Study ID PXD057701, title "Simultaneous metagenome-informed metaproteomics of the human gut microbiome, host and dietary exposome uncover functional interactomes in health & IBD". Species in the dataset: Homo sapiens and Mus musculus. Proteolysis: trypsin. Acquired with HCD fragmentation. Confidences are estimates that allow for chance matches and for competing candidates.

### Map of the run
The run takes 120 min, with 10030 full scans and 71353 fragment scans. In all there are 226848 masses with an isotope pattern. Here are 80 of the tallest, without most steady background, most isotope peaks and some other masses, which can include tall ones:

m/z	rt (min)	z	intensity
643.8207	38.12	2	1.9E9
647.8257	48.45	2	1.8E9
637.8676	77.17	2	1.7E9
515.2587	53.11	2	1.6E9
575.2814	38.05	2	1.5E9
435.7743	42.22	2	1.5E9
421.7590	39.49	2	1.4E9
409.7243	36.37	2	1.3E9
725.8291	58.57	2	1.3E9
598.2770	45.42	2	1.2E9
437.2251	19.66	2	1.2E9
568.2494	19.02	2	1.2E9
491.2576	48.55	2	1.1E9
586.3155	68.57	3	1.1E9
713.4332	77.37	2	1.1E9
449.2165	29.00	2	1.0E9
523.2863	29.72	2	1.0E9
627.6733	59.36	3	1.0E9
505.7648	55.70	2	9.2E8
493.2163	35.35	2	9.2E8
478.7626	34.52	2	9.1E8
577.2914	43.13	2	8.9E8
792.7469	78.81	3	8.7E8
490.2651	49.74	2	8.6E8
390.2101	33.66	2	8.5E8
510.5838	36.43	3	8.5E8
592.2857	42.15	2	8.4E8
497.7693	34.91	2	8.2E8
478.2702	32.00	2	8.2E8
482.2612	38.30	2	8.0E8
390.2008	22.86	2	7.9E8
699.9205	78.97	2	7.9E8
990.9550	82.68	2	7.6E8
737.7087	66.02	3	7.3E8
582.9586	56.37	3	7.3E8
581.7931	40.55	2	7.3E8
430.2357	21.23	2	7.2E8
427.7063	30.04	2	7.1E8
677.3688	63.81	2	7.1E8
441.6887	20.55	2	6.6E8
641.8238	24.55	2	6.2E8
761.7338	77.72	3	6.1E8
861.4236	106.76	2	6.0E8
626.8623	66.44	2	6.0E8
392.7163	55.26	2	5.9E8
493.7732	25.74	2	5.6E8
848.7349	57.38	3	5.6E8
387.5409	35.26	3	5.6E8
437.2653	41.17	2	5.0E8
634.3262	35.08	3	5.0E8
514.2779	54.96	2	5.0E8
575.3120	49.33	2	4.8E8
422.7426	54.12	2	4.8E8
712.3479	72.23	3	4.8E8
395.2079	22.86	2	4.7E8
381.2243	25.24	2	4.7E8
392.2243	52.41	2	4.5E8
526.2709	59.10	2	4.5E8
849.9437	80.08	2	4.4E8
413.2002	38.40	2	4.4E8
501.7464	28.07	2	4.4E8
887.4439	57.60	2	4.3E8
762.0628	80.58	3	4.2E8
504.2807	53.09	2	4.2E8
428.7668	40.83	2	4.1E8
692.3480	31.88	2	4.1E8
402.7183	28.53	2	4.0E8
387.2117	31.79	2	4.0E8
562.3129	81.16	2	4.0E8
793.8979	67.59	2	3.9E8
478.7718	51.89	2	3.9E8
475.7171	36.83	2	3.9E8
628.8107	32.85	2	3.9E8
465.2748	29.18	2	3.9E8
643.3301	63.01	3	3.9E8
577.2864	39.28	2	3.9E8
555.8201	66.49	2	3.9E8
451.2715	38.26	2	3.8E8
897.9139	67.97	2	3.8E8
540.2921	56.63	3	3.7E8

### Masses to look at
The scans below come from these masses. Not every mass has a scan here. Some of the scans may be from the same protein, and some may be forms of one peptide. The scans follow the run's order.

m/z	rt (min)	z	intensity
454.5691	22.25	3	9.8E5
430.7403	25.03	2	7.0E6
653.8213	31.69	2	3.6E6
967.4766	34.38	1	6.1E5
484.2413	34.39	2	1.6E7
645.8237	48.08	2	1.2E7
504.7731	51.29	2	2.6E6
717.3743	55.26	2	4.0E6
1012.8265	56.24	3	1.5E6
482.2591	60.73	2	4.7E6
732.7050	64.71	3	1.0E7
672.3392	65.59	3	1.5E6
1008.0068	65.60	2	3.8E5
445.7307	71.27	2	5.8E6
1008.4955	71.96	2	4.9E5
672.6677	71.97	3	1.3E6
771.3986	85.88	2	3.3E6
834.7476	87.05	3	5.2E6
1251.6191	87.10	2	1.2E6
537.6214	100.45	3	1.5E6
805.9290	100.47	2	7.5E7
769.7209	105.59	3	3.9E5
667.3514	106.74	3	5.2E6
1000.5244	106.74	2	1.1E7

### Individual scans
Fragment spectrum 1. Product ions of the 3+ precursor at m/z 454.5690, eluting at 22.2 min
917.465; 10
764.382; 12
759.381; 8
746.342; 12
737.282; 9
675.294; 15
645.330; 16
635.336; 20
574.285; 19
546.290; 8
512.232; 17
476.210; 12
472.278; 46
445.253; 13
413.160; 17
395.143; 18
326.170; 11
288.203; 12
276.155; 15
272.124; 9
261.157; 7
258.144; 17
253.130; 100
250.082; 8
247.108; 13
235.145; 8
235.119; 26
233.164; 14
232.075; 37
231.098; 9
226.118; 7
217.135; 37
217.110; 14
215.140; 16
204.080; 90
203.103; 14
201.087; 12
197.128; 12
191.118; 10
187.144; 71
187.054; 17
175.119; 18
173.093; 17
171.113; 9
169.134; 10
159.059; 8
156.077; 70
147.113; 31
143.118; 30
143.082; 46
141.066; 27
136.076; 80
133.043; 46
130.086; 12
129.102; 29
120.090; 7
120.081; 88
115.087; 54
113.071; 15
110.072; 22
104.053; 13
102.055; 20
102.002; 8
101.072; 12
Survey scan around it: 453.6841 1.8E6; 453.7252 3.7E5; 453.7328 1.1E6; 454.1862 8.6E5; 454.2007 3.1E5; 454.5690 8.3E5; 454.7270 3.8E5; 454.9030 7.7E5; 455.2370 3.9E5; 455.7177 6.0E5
Matches: unidentified

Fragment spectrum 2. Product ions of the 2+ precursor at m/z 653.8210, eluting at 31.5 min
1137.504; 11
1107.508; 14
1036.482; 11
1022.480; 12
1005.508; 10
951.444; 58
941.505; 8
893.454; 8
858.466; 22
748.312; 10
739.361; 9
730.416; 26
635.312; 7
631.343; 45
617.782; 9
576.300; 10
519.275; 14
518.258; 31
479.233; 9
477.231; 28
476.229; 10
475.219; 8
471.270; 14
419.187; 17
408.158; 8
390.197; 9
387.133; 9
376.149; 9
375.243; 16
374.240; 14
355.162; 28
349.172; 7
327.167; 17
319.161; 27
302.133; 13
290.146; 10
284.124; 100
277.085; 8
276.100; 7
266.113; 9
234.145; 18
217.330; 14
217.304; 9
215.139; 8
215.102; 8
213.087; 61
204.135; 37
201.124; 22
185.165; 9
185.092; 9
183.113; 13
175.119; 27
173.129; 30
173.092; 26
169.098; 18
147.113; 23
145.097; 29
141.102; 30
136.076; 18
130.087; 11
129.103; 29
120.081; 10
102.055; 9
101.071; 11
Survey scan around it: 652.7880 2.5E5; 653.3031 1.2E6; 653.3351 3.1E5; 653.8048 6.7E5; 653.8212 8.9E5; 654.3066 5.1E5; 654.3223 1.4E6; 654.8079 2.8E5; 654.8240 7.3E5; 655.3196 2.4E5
Matches:
1. TAEM[Oxidation]QVIVEDR (99%)
Source protein: Cadherin-related family member 2 (Cdhr2, E9Q7P9, Mus musculus)
Annotation:
y_1: 175.119
y_2: 290.146
y_3: 419.187
y_4: 518.258
y_5: 631.343
y_6: 730.416
y_7: 858.466
y_8: 1005.508
b_2: 173.092
b_3: 302.133
y_8-CH4SO: 941.505
b_3-H2O: 284.124
a_2: 145.097
immonium Q: 101.071
immonium E: 102.055

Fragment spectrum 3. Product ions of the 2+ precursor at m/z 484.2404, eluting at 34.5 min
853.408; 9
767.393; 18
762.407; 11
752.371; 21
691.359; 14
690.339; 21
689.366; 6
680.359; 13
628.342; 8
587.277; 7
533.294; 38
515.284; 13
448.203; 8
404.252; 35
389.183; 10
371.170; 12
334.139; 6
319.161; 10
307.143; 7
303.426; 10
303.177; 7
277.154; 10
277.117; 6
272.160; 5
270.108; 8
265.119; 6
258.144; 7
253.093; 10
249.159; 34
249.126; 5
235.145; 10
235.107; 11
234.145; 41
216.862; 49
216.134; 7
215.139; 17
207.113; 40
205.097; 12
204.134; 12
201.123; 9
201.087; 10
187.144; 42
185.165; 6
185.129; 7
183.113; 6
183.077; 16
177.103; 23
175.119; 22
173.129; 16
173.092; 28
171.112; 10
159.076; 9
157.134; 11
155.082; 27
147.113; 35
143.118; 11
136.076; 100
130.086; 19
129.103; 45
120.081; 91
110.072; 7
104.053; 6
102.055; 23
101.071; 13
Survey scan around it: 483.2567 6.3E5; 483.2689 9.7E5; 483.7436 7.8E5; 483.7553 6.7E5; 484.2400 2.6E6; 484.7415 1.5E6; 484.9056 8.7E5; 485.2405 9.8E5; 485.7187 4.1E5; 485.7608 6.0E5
Matches:
1. EASFEGISK (95%)
Source protein: Xaa-Pro dipeptidase (Pepd, Q11136, Mus musculus)
Annotation:
y_1: 147.113
y_2: 234.145
y_4: 404.252
y_5: 533.294
y_6: 680.359
y_7: 767.393
b_2: 201.087
y_1-H2O: 129.103
y_1-NH3: 130.086
y_2-H2O: 216.134
y_5-H2O: 515.284
y_5-H2O 2+: 258.144
b_2-H2O: 183.077
b_3-H2O: 270.108
a_1: 102.055
a_2: 173.092
int(FEG): 334.139
immonium F: 120.081

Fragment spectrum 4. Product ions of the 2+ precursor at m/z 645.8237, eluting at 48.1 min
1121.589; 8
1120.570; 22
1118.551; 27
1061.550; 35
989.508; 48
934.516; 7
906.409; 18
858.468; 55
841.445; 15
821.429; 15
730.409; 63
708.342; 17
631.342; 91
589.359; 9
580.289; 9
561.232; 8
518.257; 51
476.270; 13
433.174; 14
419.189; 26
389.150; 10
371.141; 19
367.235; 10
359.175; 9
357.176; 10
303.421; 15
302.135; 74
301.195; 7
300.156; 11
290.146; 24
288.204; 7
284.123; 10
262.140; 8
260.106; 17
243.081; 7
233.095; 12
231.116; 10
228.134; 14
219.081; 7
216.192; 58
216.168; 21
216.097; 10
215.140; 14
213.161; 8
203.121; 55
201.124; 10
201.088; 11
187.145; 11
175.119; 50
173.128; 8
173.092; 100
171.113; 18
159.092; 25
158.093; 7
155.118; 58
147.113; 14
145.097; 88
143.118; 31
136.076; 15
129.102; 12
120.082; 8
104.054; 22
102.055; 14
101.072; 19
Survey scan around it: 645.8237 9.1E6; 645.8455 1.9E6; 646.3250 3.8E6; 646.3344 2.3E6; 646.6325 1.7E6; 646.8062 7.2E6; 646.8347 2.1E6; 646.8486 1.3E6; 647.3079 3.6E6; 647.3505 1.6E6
Relative to scan 2, this peptide measures about 15.99 Da lighter. Shared peaks include that scan's b_3, y_1, y_2, y_3, y_4, y_5, y_6 and y_7. Shifted by that mass: that scan's y_8 to 989.508.
Matches:
1. TAEMQVIVEDR (99%)
Source protein: Cadherin-related family member 2 (Cdhr2, E9Q7P9, Mus musculus)
Annotation:
y_1: 175.119
y_2: 290.146
y_3: 419.189
y_4: 518.257
y_5: 631.342
y_6: 730.409
y_7: 858.468
y_8: 989.508
y_9: 1118.551
b_2: 173.092
b_3: 302.135
b_4: 433.174
b_5: 561.232
y_1-NH3: 158.093
y_7-NH3: 841.445
b_3-H2O: 284.123
a_2: 145.097
int(AE): 201.088
int(VI): 213.161
int(QV): 228.134
int(MQ): 260.106
int(MQV): 359.175
int(EMQ-H2O): 371.141
int(EMQ): 389.150
immonium Q: 101.072
immonium E: 102.055
immonium M: 104.054

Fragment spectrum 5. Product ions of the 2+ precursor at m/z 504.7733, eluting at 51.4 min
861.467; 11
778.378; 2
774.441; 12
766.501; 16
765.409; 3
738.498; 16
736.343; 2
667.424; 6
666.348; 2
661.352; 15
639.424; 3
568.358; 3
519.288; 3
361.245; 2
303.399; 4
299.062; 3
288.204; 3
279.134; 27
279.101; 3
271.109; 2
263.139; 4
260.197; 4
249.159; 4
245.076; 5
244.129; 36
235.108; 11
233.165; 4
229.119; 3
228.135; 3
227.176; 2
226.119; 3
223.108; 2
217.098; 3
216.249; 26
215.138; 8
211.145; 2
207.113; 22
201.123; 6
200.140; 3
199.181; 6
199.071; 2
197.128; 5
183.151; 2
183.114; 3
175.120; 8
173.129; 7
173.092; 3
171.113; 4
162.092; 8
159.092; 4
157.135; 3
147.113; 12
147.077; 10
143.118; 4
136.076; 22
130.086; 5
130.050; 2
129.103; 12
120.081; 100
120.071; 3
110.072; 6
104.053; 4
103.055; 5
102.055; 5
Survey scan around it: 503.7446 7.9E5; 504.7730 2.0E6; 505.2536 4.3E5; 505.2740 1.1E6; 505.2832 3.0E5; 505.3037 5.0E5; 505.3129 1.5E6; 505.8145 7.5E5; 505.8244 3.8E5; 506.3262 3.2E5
Matches:
1. FSLGNETLK (99%)
Source protein: Xaa-Pro dipeptidase (Pepd, Q11136, Mus musculus)
Annotation:
y_1: 147.113
y_2: 260.197
y_3: 361.245
y_6: 661.352
y_7: 774.441
y_8: 861.467
b_2: 235.108
y_1-H2O: 129.103
y_1-NH3: 130.086
b_2-H2O: 217.098
a_2: 207.113
immonium E: 102.055
immonium F: 120.081

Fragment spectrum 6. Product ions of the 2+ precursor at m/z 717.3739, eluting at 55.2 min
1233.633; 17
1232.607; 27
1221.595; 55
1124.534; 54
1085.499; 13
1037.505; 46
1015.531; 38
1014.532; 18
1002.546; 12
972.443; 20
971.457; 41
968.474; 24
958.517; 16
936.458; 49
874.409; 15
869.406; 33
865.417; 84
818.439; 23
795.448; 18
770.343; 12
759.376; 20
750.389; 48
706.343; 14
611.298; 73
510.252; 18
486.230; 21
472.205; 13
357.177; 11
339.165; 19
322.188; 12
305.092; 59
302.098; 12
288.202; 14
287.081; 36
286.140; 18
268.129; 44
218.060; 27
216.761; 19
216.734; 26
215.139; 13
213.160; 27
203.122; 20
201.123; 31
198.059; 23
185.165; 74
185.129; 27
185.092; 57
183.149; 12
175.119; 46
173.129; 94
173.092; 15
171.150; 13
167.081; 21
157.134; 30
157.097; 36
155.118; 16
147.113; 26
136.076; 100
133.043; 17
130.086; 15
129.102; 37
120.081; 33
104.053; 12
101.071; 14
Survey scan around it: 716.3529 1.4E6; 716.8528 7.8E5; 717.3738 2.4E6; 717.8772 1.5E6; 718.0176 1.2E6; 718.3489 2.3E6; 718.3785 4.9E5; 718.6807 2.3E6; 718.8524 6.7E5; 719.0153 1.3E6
Matches:
1. VIPSTAN[Deamidated]SNNLFR (98%)
Source protein: Cadherin-related family member 2 (Cdhr2, E9Q7P9, Mus musculus)
Annotation:
y_1: 175.119
y_2: 322.188
y_6: 750.389
y_7: 865.417
y_8: 936.458
y_9: 1037.505
y_10: 1124.534
y_11: 1221.595
y_11 2+: 611.298
b_2: 213.160
y_9-H2O 2+: 510.252
a_2: 185.165
int(PST-H2O): 268.129
int(PST): 286.140
int(PSTA): 357.177
int(PSTAN[Deamidated]): 472.205
immonium F: 120.081

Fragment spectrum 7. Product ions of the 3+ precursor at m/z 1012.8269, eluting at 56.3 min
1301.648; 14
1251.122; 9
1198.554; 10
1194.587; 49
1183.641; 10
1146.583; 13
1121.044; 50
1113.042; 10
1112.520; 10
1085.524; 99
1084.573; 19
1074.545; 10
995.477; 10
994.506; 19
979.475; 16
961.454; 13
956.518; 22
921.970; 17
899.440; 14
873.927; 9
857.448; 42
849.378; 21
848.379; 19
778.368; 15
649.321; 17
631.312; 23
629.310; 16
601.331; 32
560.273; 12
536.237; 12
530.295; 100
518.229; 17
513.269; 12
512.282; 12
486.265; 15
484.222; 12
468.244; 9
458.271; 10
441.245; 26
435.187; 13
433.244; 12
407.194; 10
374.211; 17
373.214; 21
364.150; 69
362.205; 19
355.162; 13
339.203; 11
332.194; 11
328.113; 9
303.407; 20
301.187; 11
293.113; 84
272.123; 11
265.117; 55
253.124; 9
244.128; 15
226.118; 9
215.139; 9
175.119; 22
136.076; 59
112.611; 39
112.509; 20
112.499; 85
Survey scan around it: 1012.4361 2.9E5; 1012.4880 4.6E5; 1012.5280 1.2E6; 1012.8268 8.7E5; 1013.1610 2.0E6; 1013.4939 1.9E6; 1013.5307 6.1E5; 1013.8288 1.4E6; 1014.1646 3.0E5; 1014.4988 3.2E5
Matches: no reliable match

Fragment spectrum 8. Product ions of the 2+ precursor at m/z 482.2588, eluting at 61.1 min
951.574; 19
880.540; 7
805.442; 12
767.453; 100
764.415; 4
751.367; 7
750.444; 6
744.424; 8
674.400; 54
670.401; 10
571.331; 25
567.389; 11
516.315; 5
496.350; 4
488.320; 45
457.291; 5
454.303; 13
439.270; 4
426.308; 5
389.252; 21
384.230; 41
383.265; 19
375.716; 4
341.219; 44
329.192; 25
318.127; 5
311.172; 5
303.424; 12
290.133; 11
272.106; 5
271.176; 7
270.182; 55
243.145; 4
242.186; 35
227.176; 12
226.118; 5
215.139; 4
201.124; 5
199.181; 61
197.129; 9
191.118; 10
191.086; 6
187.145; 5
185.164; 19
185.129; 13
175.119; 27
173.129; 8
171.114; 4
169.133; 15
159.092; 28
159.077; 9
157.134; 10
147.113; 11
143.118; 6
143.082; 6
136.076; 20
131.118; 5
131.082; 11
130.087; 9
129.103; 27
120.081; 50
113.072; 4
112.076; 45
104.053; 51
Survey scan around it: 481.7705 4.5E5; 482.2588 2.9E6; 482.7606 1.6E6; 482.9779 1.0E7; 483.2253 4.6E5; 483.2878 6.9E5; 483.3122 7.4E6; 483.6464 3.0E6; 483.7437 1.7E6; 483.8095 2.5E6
Matches:
1. ASMWVTIR (98%)
Source protein: Cadherin-related family member 2 (Cdhr2, E9Q7P9, Mus musculus)
Annotation:
y_1: 175.119
y_3: 389.252
y_4: 488.320
y_5: 674.400
y_6: 805.442
b_2: 159.077
y_2-NH3: 271.176
y_5-NH3 2+: 329.192
b_3-H2O: 272.106
a_2: 131.082
immonium M: 104.053
immonium W: 159.092

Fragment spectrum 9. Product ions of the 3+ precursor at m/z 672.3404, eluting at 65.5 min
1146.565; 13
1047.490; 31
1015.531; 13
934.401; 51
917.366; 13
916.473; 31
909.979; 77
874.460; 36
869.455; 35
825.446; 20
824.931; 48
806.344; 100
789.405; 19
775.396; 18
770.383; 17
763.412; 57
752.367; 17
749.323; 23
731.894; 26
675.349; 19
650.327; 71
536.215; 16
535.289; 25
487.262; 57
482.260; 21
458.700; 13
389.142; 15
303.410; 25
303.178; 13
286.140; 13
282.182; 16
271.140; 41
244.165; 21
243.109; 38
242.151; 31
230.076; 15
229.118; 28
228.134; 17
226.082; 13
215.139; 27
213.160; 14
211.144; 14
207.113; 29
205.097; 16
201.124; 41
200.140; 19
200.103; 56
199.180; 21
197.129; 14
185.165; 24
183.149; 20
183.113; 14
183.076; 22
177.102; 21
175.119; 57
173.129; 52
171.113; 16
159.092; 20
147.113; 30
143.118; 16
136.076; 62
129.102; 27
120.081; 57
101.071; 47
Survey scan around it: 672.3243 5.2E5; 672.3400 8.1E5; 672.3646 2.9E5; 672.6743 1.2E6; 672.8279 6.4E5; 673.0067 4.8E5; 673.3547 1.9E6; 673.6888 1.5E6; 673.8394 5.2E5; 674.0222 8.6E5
Matches:
1. NGAVQAASAVVLQGGEEMQR (90%)
Source protein: Xaa-Pro dipeptidase (Pepd, Q11136, Mus musculus)
Annotation:
y_1: 175.119
y_2: 303.178
y_6: 749.323
y_7: 806.344
y_8: 934.401
y_9: 1047.490
y_10: 1146.565
b_3: 243.109
b_9: 770.383
b_10: 869.455
y_8-NH3: 917.366
y_8-H2O 2+: 458.700
y_12-NH3 2+: 650.327
b_3-NH3: 226.082
b_9-H2O: 752.367
int(GAV): 228.134
int(QAA): 271.140
immonium Q: 101.071

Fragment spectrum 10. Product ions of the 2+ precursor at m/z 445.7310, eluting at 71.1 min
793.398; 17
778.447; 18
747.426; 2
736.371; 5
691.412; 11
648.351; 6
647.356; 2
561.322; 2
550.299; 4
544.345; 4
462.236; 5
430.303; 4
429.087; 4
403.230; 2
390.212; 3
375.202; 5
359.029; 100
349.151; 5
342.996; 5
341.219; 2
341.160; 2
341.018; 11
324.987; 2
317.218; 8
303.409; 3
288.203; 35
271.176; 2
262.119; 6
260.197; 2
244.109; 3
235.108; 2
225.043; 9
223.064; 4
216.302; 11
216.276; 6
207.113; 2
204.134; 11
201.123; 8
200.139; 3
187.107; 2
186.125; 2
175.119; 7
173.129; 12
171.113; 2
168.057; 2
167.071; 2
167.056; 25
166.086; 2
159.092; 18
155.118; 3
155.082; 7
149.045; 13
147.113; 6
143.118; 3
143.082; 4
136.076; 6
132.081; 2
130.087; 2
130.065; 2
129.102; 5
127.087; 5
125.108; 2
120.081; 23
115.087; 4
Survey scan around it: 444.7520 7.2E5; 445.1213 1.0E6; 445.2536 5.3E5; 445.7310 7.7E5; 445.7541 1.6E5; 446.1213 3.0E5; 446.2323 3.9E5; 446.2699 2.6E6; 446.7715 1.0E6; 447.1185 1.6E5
Matches:
1. PGWFDIR (99%)
Source protein: Cadherin-related family member 2 (Cdhr2, E9Q7P9, Mus musculus)
Annotation:
y_1: 175.119
y_2: 288.203
y_3: 403.230
y_4: 550.299
y_5: 736.371
y_6: 793.398
b_2: 155.082
b_3: 341.160
y_2-NH3: 271.176
a_2: 127.087
immonium F: 120.081
immonium W: 159.092

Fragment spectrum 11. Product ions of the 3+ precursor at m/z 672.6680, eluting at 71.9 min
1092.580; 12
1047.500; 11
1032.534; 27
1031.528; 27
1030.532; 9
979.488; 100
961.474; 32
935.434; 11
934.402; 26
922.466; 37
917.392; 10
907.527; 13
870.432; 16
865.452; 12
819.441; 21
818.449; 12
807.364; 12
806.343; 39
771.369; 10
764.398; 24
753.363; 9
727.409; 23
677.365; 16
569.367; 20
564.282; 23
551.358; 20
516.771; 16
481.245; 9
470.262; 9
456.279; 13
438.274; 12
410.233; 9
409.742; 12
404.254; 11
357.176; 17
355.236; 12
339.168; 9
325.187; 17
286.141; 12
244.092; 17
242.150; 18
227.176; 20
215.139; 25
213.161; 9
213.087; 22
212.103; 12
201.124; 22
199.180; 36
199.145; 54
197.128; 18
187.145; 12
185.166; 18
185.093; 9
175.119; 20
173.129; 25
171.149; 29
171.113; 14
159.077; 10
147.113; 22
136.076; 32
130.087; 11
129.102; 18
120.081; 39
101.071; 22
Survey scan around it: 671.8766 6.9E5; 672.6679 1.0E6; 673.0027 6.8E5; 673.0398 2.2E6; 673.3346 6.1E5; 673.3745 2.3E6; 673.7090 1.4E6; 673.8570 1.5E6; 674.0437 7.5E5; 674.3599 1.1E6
Compared with scan 9, this peptide measures about 0.98 Da heavier. Shared peaks include that scan's y_1, y_7, y_8 and y_9. Shifted by that mass: that scan's b_3 to 244.092, b_9 to 771.369, b_10 to 870.432.
Matches:
1. N[Deamidated]GAVQAASAVVLQGGEEMQR (85%)
Source protein: Xaa-Pro dipeptidase (Pepd, Q11136, Mus musculus)
Annotation:
y_1: 175.119
y_7: 806.343
y_8: 934.402
y_9: 1047.500
y_18 2+: 922.466
b_3: 244.092
b_9: 771.369
b_10: 870.432
y_8-NH3: 917.392
b_9-H2O: 753.363
immonium Q: 101.071

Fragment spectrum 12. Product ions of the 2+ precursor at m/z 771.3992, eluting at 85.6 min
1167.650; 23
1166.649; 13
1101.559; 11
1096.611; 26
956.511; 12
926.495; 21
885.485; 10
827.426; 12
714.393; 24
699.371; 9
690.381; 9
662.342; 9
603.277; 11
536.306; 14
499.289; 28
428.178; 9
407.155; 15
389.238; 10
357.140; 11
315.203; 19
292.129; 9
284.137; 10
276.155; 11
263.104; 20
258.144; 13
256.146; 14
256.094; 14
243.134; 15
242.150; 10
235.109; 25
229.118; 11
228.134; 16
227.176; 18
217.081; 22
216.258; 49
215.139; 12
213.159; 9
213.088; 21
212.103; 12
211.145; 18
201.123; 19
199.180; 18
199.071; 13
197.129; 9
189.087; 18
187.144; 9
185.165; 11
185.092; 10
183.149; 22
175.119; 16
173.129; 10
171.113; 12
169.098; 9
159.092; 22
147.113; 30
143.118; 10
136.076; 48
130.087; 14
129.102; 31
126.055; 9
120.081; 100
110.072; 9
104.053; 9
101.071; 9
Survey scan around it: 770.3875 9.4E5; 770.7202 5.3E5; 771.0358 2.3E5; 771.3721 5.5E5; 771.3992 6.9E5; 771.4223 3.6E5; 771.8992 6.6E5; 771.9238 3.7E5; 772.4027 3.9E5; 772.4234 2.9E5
Matches:
1. DTGTAGLVQYFIEK (99%)
Source protein: Cadherin-related family member 2 (Cdhr2, E9Q7P9, Mus musculus)
Annotation:
y_1: 147.113
y_2: 276.155
y_3: 389.238
y_4: 536.306
y_5: 699.371
y_6: 827.426
y_7: 926.495
y_9: 1096.611
y_10: 1167.650
b_2: 217.081
y_1-H2O: 129.102
y_1-NH3: 130.087
y_2-H2O: 258.144
b_2-H2O: 199.071
b_3-H2O: 256.094
b_4-H2O: 357.140
b_5-H2O: 428.178
a_2: 189.087
int(AGL): 242.150
immonium Q: 101.071
immonium F: 120.081
immonium Y: 136.076

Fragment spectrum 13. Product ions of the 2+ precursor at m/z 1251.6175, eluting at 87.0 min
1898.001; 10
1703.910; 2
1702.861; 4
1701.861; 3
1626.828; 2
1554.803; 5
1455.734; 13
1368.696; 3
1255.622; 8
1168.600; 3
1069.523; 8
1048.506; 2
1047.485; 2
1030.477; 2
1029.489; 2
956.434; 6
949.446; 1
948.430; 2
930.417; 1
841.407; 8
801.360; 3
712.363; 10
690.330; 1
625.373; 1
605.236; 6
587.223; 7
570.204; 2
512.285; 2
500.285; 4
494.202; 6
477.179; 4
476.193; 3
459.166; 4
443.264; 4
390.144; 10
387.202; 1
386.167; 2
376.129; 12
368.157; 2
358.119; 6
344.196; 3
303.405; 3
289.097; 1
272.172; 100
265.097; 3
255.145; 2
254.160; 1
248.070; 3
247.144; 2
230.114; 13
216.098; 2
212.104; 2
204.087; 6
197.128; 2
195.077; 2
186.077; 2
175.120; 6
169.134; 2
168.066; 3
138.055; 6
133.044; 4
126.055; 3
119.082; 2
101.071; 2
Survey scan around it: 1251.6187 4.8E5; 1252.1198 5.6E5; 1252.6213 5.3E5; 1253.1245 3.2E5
Matches:
1. TQC[Carbamidomethyl]SQPVFVSISVIDEPDLDPR (99%)
Source protein: Cadherin-related family member 2 (Cdhr2, E9Q7P9, Mus musculus)
Annotation:
y_1: 175.120
y_2: 272.172
y_3: 387.202
y_4: 500.285
y_6: 712.363
y_7: 841.407
y_8: 956.434
y_9: 1069.523
y_10: 1168.600
y_11: 1255.622
y_12: 1368.696
y_13: 1455.734
y_14: 1554.803
y_15: 1701.861
y_17: 1898.001
b_2: 230.114
b_3: 390.144
b_4: 477.179
b_5: 605.236
b_7: 801.360
b_8: 948.430
b_9: 1047.485
y_2-H2O: 254.160
y_2-NH3: 255.145
b_2-H2O: 212.104
b_4-H2O: 459.166
b_5-H2O: 587.223
b_8-H2O: 930.417
b_9-H2O: 1029.489
b_9-NH3: 1030.477
int(PV-CO): 169.134
int(PV): 197.128
int(SQ): 216.098
int(VF): 247.144
int(C[Carbamidomethyl]S): 248.070
int(QC[Carbamidomethyl]): 289.097
int(PVF): 344.196
int(QC[Carbamidomethyl]S-H2O): 358.119
int(QC[Carbamidomethyl]S): 376.129
int(PVFV): 443.264
immonium Q: 101.071
immonium C(cam): 133.044
y_15 13C: 1702.861

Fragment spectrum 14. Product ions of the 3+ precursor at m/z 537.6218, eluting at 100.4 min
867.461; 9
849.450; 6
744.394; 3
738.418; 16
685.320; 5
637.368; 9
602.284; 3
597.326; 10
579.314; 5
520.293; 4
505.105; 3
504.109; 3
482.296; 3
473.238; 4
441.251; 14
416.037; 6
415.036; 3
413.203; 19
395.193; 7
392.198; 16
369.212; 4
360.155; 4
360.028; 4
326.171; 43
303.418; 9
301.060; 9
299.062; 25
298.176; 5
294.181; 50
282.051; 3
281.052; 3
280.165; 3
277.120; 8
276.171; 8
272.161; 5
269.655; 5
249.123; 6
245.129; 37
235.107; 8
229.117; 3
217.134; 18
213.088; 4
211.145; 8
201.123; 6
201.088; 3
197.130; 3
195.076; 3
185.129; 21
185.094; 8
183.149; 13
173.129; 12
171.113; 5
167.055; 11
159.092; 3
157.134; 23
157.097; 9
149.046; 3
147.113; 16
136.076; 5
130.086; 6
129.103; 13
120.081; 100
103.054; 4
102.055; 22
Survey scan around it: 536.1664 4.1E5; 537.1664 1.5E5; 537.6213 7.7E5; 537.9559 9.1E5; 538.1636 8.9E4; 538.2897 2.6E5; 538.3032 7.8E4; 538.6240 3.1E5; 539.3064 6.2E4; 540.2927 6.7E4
Matches:
1. LASPLDFETVPFFK (99%)
Source protein: Cadherin-related family member 2 (Cdhr2, E9Q7P9, Mus musculus)
Annotation:
y_1: 147.113
y_2: 294.181
y_3: 441.251
y_4 2+: 269.655
y_5: 637.368
y_6: 738.418
y_7: 867.461
b_2: 185.129
b_3: 272.161
b_4: 369.212
b_5: 482.296
b_6: 597.326
b_7: 744.394
y_1-H2O: 129.103
y_1-NH3: 130.086
y_2-H2O: 276.171
y_4-H2O: 520.293
y_7-H2O: 849.450
b_6-H2O: 579.314
a_2: 157.134
int(SP-CO): 157.097
int(TV-CO): 173.129
int(PL-CO): 183.149
int(SP): 185.094
int(VP): 197.130
int(TV): 201.123
int(PL): 211.145
int(PF-CO): 217.134
int(LD): 229.117
int(PF): 245.129
int(FE-CO): 249.123
int(FE): 277.120
int(SPL-H2O): 280.165
int(SPL): 298.176
int(PLD): 326.171
int(PFF): 392.198
int(SPLD): 413.203
int(PLDF): 473.238
int(PLDFE): 602.284
immonium E: 102.055
immonium F: 120.081

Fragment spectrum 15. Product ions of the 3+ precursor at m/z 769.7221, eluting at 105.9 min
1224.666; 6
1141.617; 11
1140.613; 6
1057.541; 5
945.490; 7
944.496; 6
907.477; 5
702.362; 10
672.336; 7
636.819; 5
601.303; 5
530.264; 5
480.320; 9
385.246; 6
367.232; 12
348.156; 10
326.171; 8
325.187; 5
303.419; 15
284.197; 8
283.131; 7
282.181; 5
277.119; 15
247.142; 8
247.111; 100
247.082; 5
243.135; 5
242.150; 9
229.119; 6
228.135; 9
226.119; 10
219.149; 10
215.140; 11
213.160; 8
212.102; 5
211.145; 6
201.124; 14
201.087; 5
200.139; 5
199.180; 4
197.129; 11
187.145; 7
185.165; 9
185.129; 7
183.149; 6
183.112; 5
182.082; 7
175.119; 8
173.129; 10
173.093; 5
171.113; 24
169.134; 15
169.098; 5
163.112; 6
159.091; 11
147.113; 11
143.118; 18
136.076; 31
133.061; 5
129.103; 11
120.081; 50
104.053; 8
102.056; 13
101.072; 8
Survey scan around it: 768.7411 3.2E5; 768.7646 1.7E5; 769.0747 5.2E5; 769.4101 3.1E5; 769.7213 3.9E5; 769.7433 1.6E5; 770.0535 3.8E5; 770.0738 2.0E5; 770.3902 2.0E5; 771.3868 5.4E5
Matches:
1. AVLTIDETGTEAAAATVFEAVPM (60%)
Source protein: Alpha-1-antitrypsin 1-2 (Serpina1b, P22599, Mus musculus), if the peptide is right
Annotation:
y_2: 247.111
b_2: 171.113
b_3: 284.197
b_4: 385.246
b_4-H2O: 367.232
b_5-H2O: 480.320
a_2: 143.118
int(FEA): 348.156
immonium E: 102.056
immonium M: 104.053
immonium F: 120.081

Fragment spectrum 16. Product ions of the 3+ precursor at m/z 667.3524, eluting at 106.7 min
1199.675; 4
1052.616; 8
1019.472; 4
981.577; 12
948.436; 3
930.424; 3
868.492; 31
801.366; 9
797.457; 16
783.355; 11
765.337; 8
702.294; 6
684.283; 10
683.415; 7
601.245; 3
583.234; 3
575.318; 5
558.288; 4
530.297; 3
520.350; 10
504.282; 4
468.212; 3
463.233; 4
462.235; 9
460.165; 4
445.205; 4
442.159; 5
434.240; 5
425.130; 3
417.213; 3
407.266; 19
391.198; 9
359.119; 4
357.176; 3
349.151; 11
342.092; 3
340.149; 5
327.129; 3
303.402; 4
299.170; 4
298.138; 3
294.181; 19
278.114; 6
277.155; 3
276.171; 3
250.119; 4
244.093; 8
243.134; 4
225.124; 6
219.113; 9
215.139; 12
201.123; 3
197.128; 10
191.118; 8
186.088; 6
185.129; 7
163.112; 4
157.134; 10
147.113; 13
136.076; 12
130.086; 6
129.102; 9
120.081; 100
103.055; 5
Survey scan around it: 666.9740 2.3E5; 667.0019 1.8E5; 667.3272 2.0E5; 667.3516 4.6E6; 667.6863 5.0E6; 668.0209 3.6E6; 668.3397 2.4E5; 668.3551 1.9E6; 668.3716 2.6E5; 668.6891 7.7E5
Matches:
1. ELDQDTVFALANYILFK (99%)
Source protein: Alpha-1-antitrypsin 1-2 (Serpina1b, P22599, Mus musculus)
Annotation:
y_1: 147.113
y_2: 294.181
y_3: 407.266
y_4: 520.350
y_5: 683.415
y_6: 797.457
y_7: 868.492
y_8: 981.577
y_9: 1052.616
y_10: 1199.675
b_2: 243.134
b_5: 601.245
b_6: 702.294
b_7: 801.366
b_8: 948.436
b_9: 1019.472
y_1-H2O: 129.102
y_1-NH3: 130.086
y_2-H2O: 276.171
y_2-NH3: 277.155
b_2-H2O: 225.124
b_3-H2O: 340.149
b_4-H2O: 468.212
b_5-H2O: 583.234
b_6-H2O: 684.283
b_7-H2O: 783.355
b_8-H2O: 930.424
a_2: 215.139
int(AL-CO): 157.134
int(AL): 185.129
int(AN): 186.088
int(FA-CO): 191.118
int(TV): 201.123
int(FA): 219.113
int(DQ): 244.093
int(NY-CO): 250.119
int(NY): 278.114
int(LAN): 299.170
int(ANY): 349.151
int(LDQ): 357.176
int(DQD): 359.119
int(NYI): 391.198
int(DQDT): 460.165
int(LANY): 462.235
int(NYIL): 504.282
immonium F: 120.081
immonium Y: 136.076

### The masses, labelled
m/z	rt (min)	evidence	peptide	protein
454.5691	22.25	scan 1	no label	-
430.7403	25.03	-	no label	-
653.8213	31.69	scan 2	TAEM[Oxidation]QVIVEDR	Cdhr2
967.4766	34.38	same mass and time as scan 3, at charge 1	EASFEGISK	Pepd
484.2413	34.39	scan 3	EASFEGISK	Pepd
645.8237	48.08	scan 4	TAEMQVIVEDR	Cdhr2
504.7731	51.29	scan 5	FSLGNETLK	Pepd
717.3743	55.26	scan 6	VIPSTAN[Deamidated]SNNLFR	Cdhr2
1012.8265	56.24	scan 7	no label	-
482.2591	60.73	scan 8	ASMWVTIR	Cdhr2
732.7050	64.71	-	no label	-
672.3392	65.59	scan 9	NGAVQAASAVVLQGGEEMQR	Pepd
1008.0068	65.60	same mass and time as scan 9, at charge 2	NGAVQAASAVVLQGGEEMQR	Pepd
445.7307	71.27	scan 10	PGWFDIR	Cdhr2
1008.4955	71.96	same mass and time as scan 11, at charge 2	N[Deamidated]GAVQAASAVVLQGGEEMQR	Pepd
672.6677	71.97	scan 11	N[Deamidated]GAVQAASAVVLQGGEEMQR	Pepd
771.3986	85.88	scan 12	DTGTAGLVQYFIEK	Cdhr2
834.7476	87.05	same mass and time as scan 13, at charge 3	TQC[Carbamidomethyl]SQPVFVSISVIDEPDLDPR	Cdhr2
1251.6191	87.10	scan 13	TQC[Carbamidomethyl]SQPVFVSISVIDEPDLDPR	Cdhr2
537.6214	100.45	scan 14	LASPLDFETVPFFK	Cdhr2
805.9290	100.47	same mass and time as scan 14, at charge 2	LASPLDFETVPFFK	Cdhr2
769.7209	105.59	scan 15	AVLTIDETGTEAAAATVFEAVPM (uncertain)	Serpina1b, if the peptide is right
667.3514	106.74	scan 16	ELDQDTVFALANYILFK	Serpina1b
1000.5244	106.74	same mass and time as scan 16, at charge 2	ELDQDTVFALANYILFK	Serpina1b

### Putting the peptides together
- Scans 2, 4, 6, 8, 10, 12, 13 and 14: 7 peptides of Cadherin-related family member 2 (Cdhr2, E9Q7P9, Mus musculus). These scans cover residues 81-94, 107-117, 152-178, 219-240, 286-292 and 335-342 of its 1308 residues.
- Scans 3, 5, 9 and 11: 3 peptides of Xaa-Pro dipeptidase (Pepd, Q11136, Mus musculus). These scans cover residues 9-17, 37-56 and 160-168 of its 493 residues.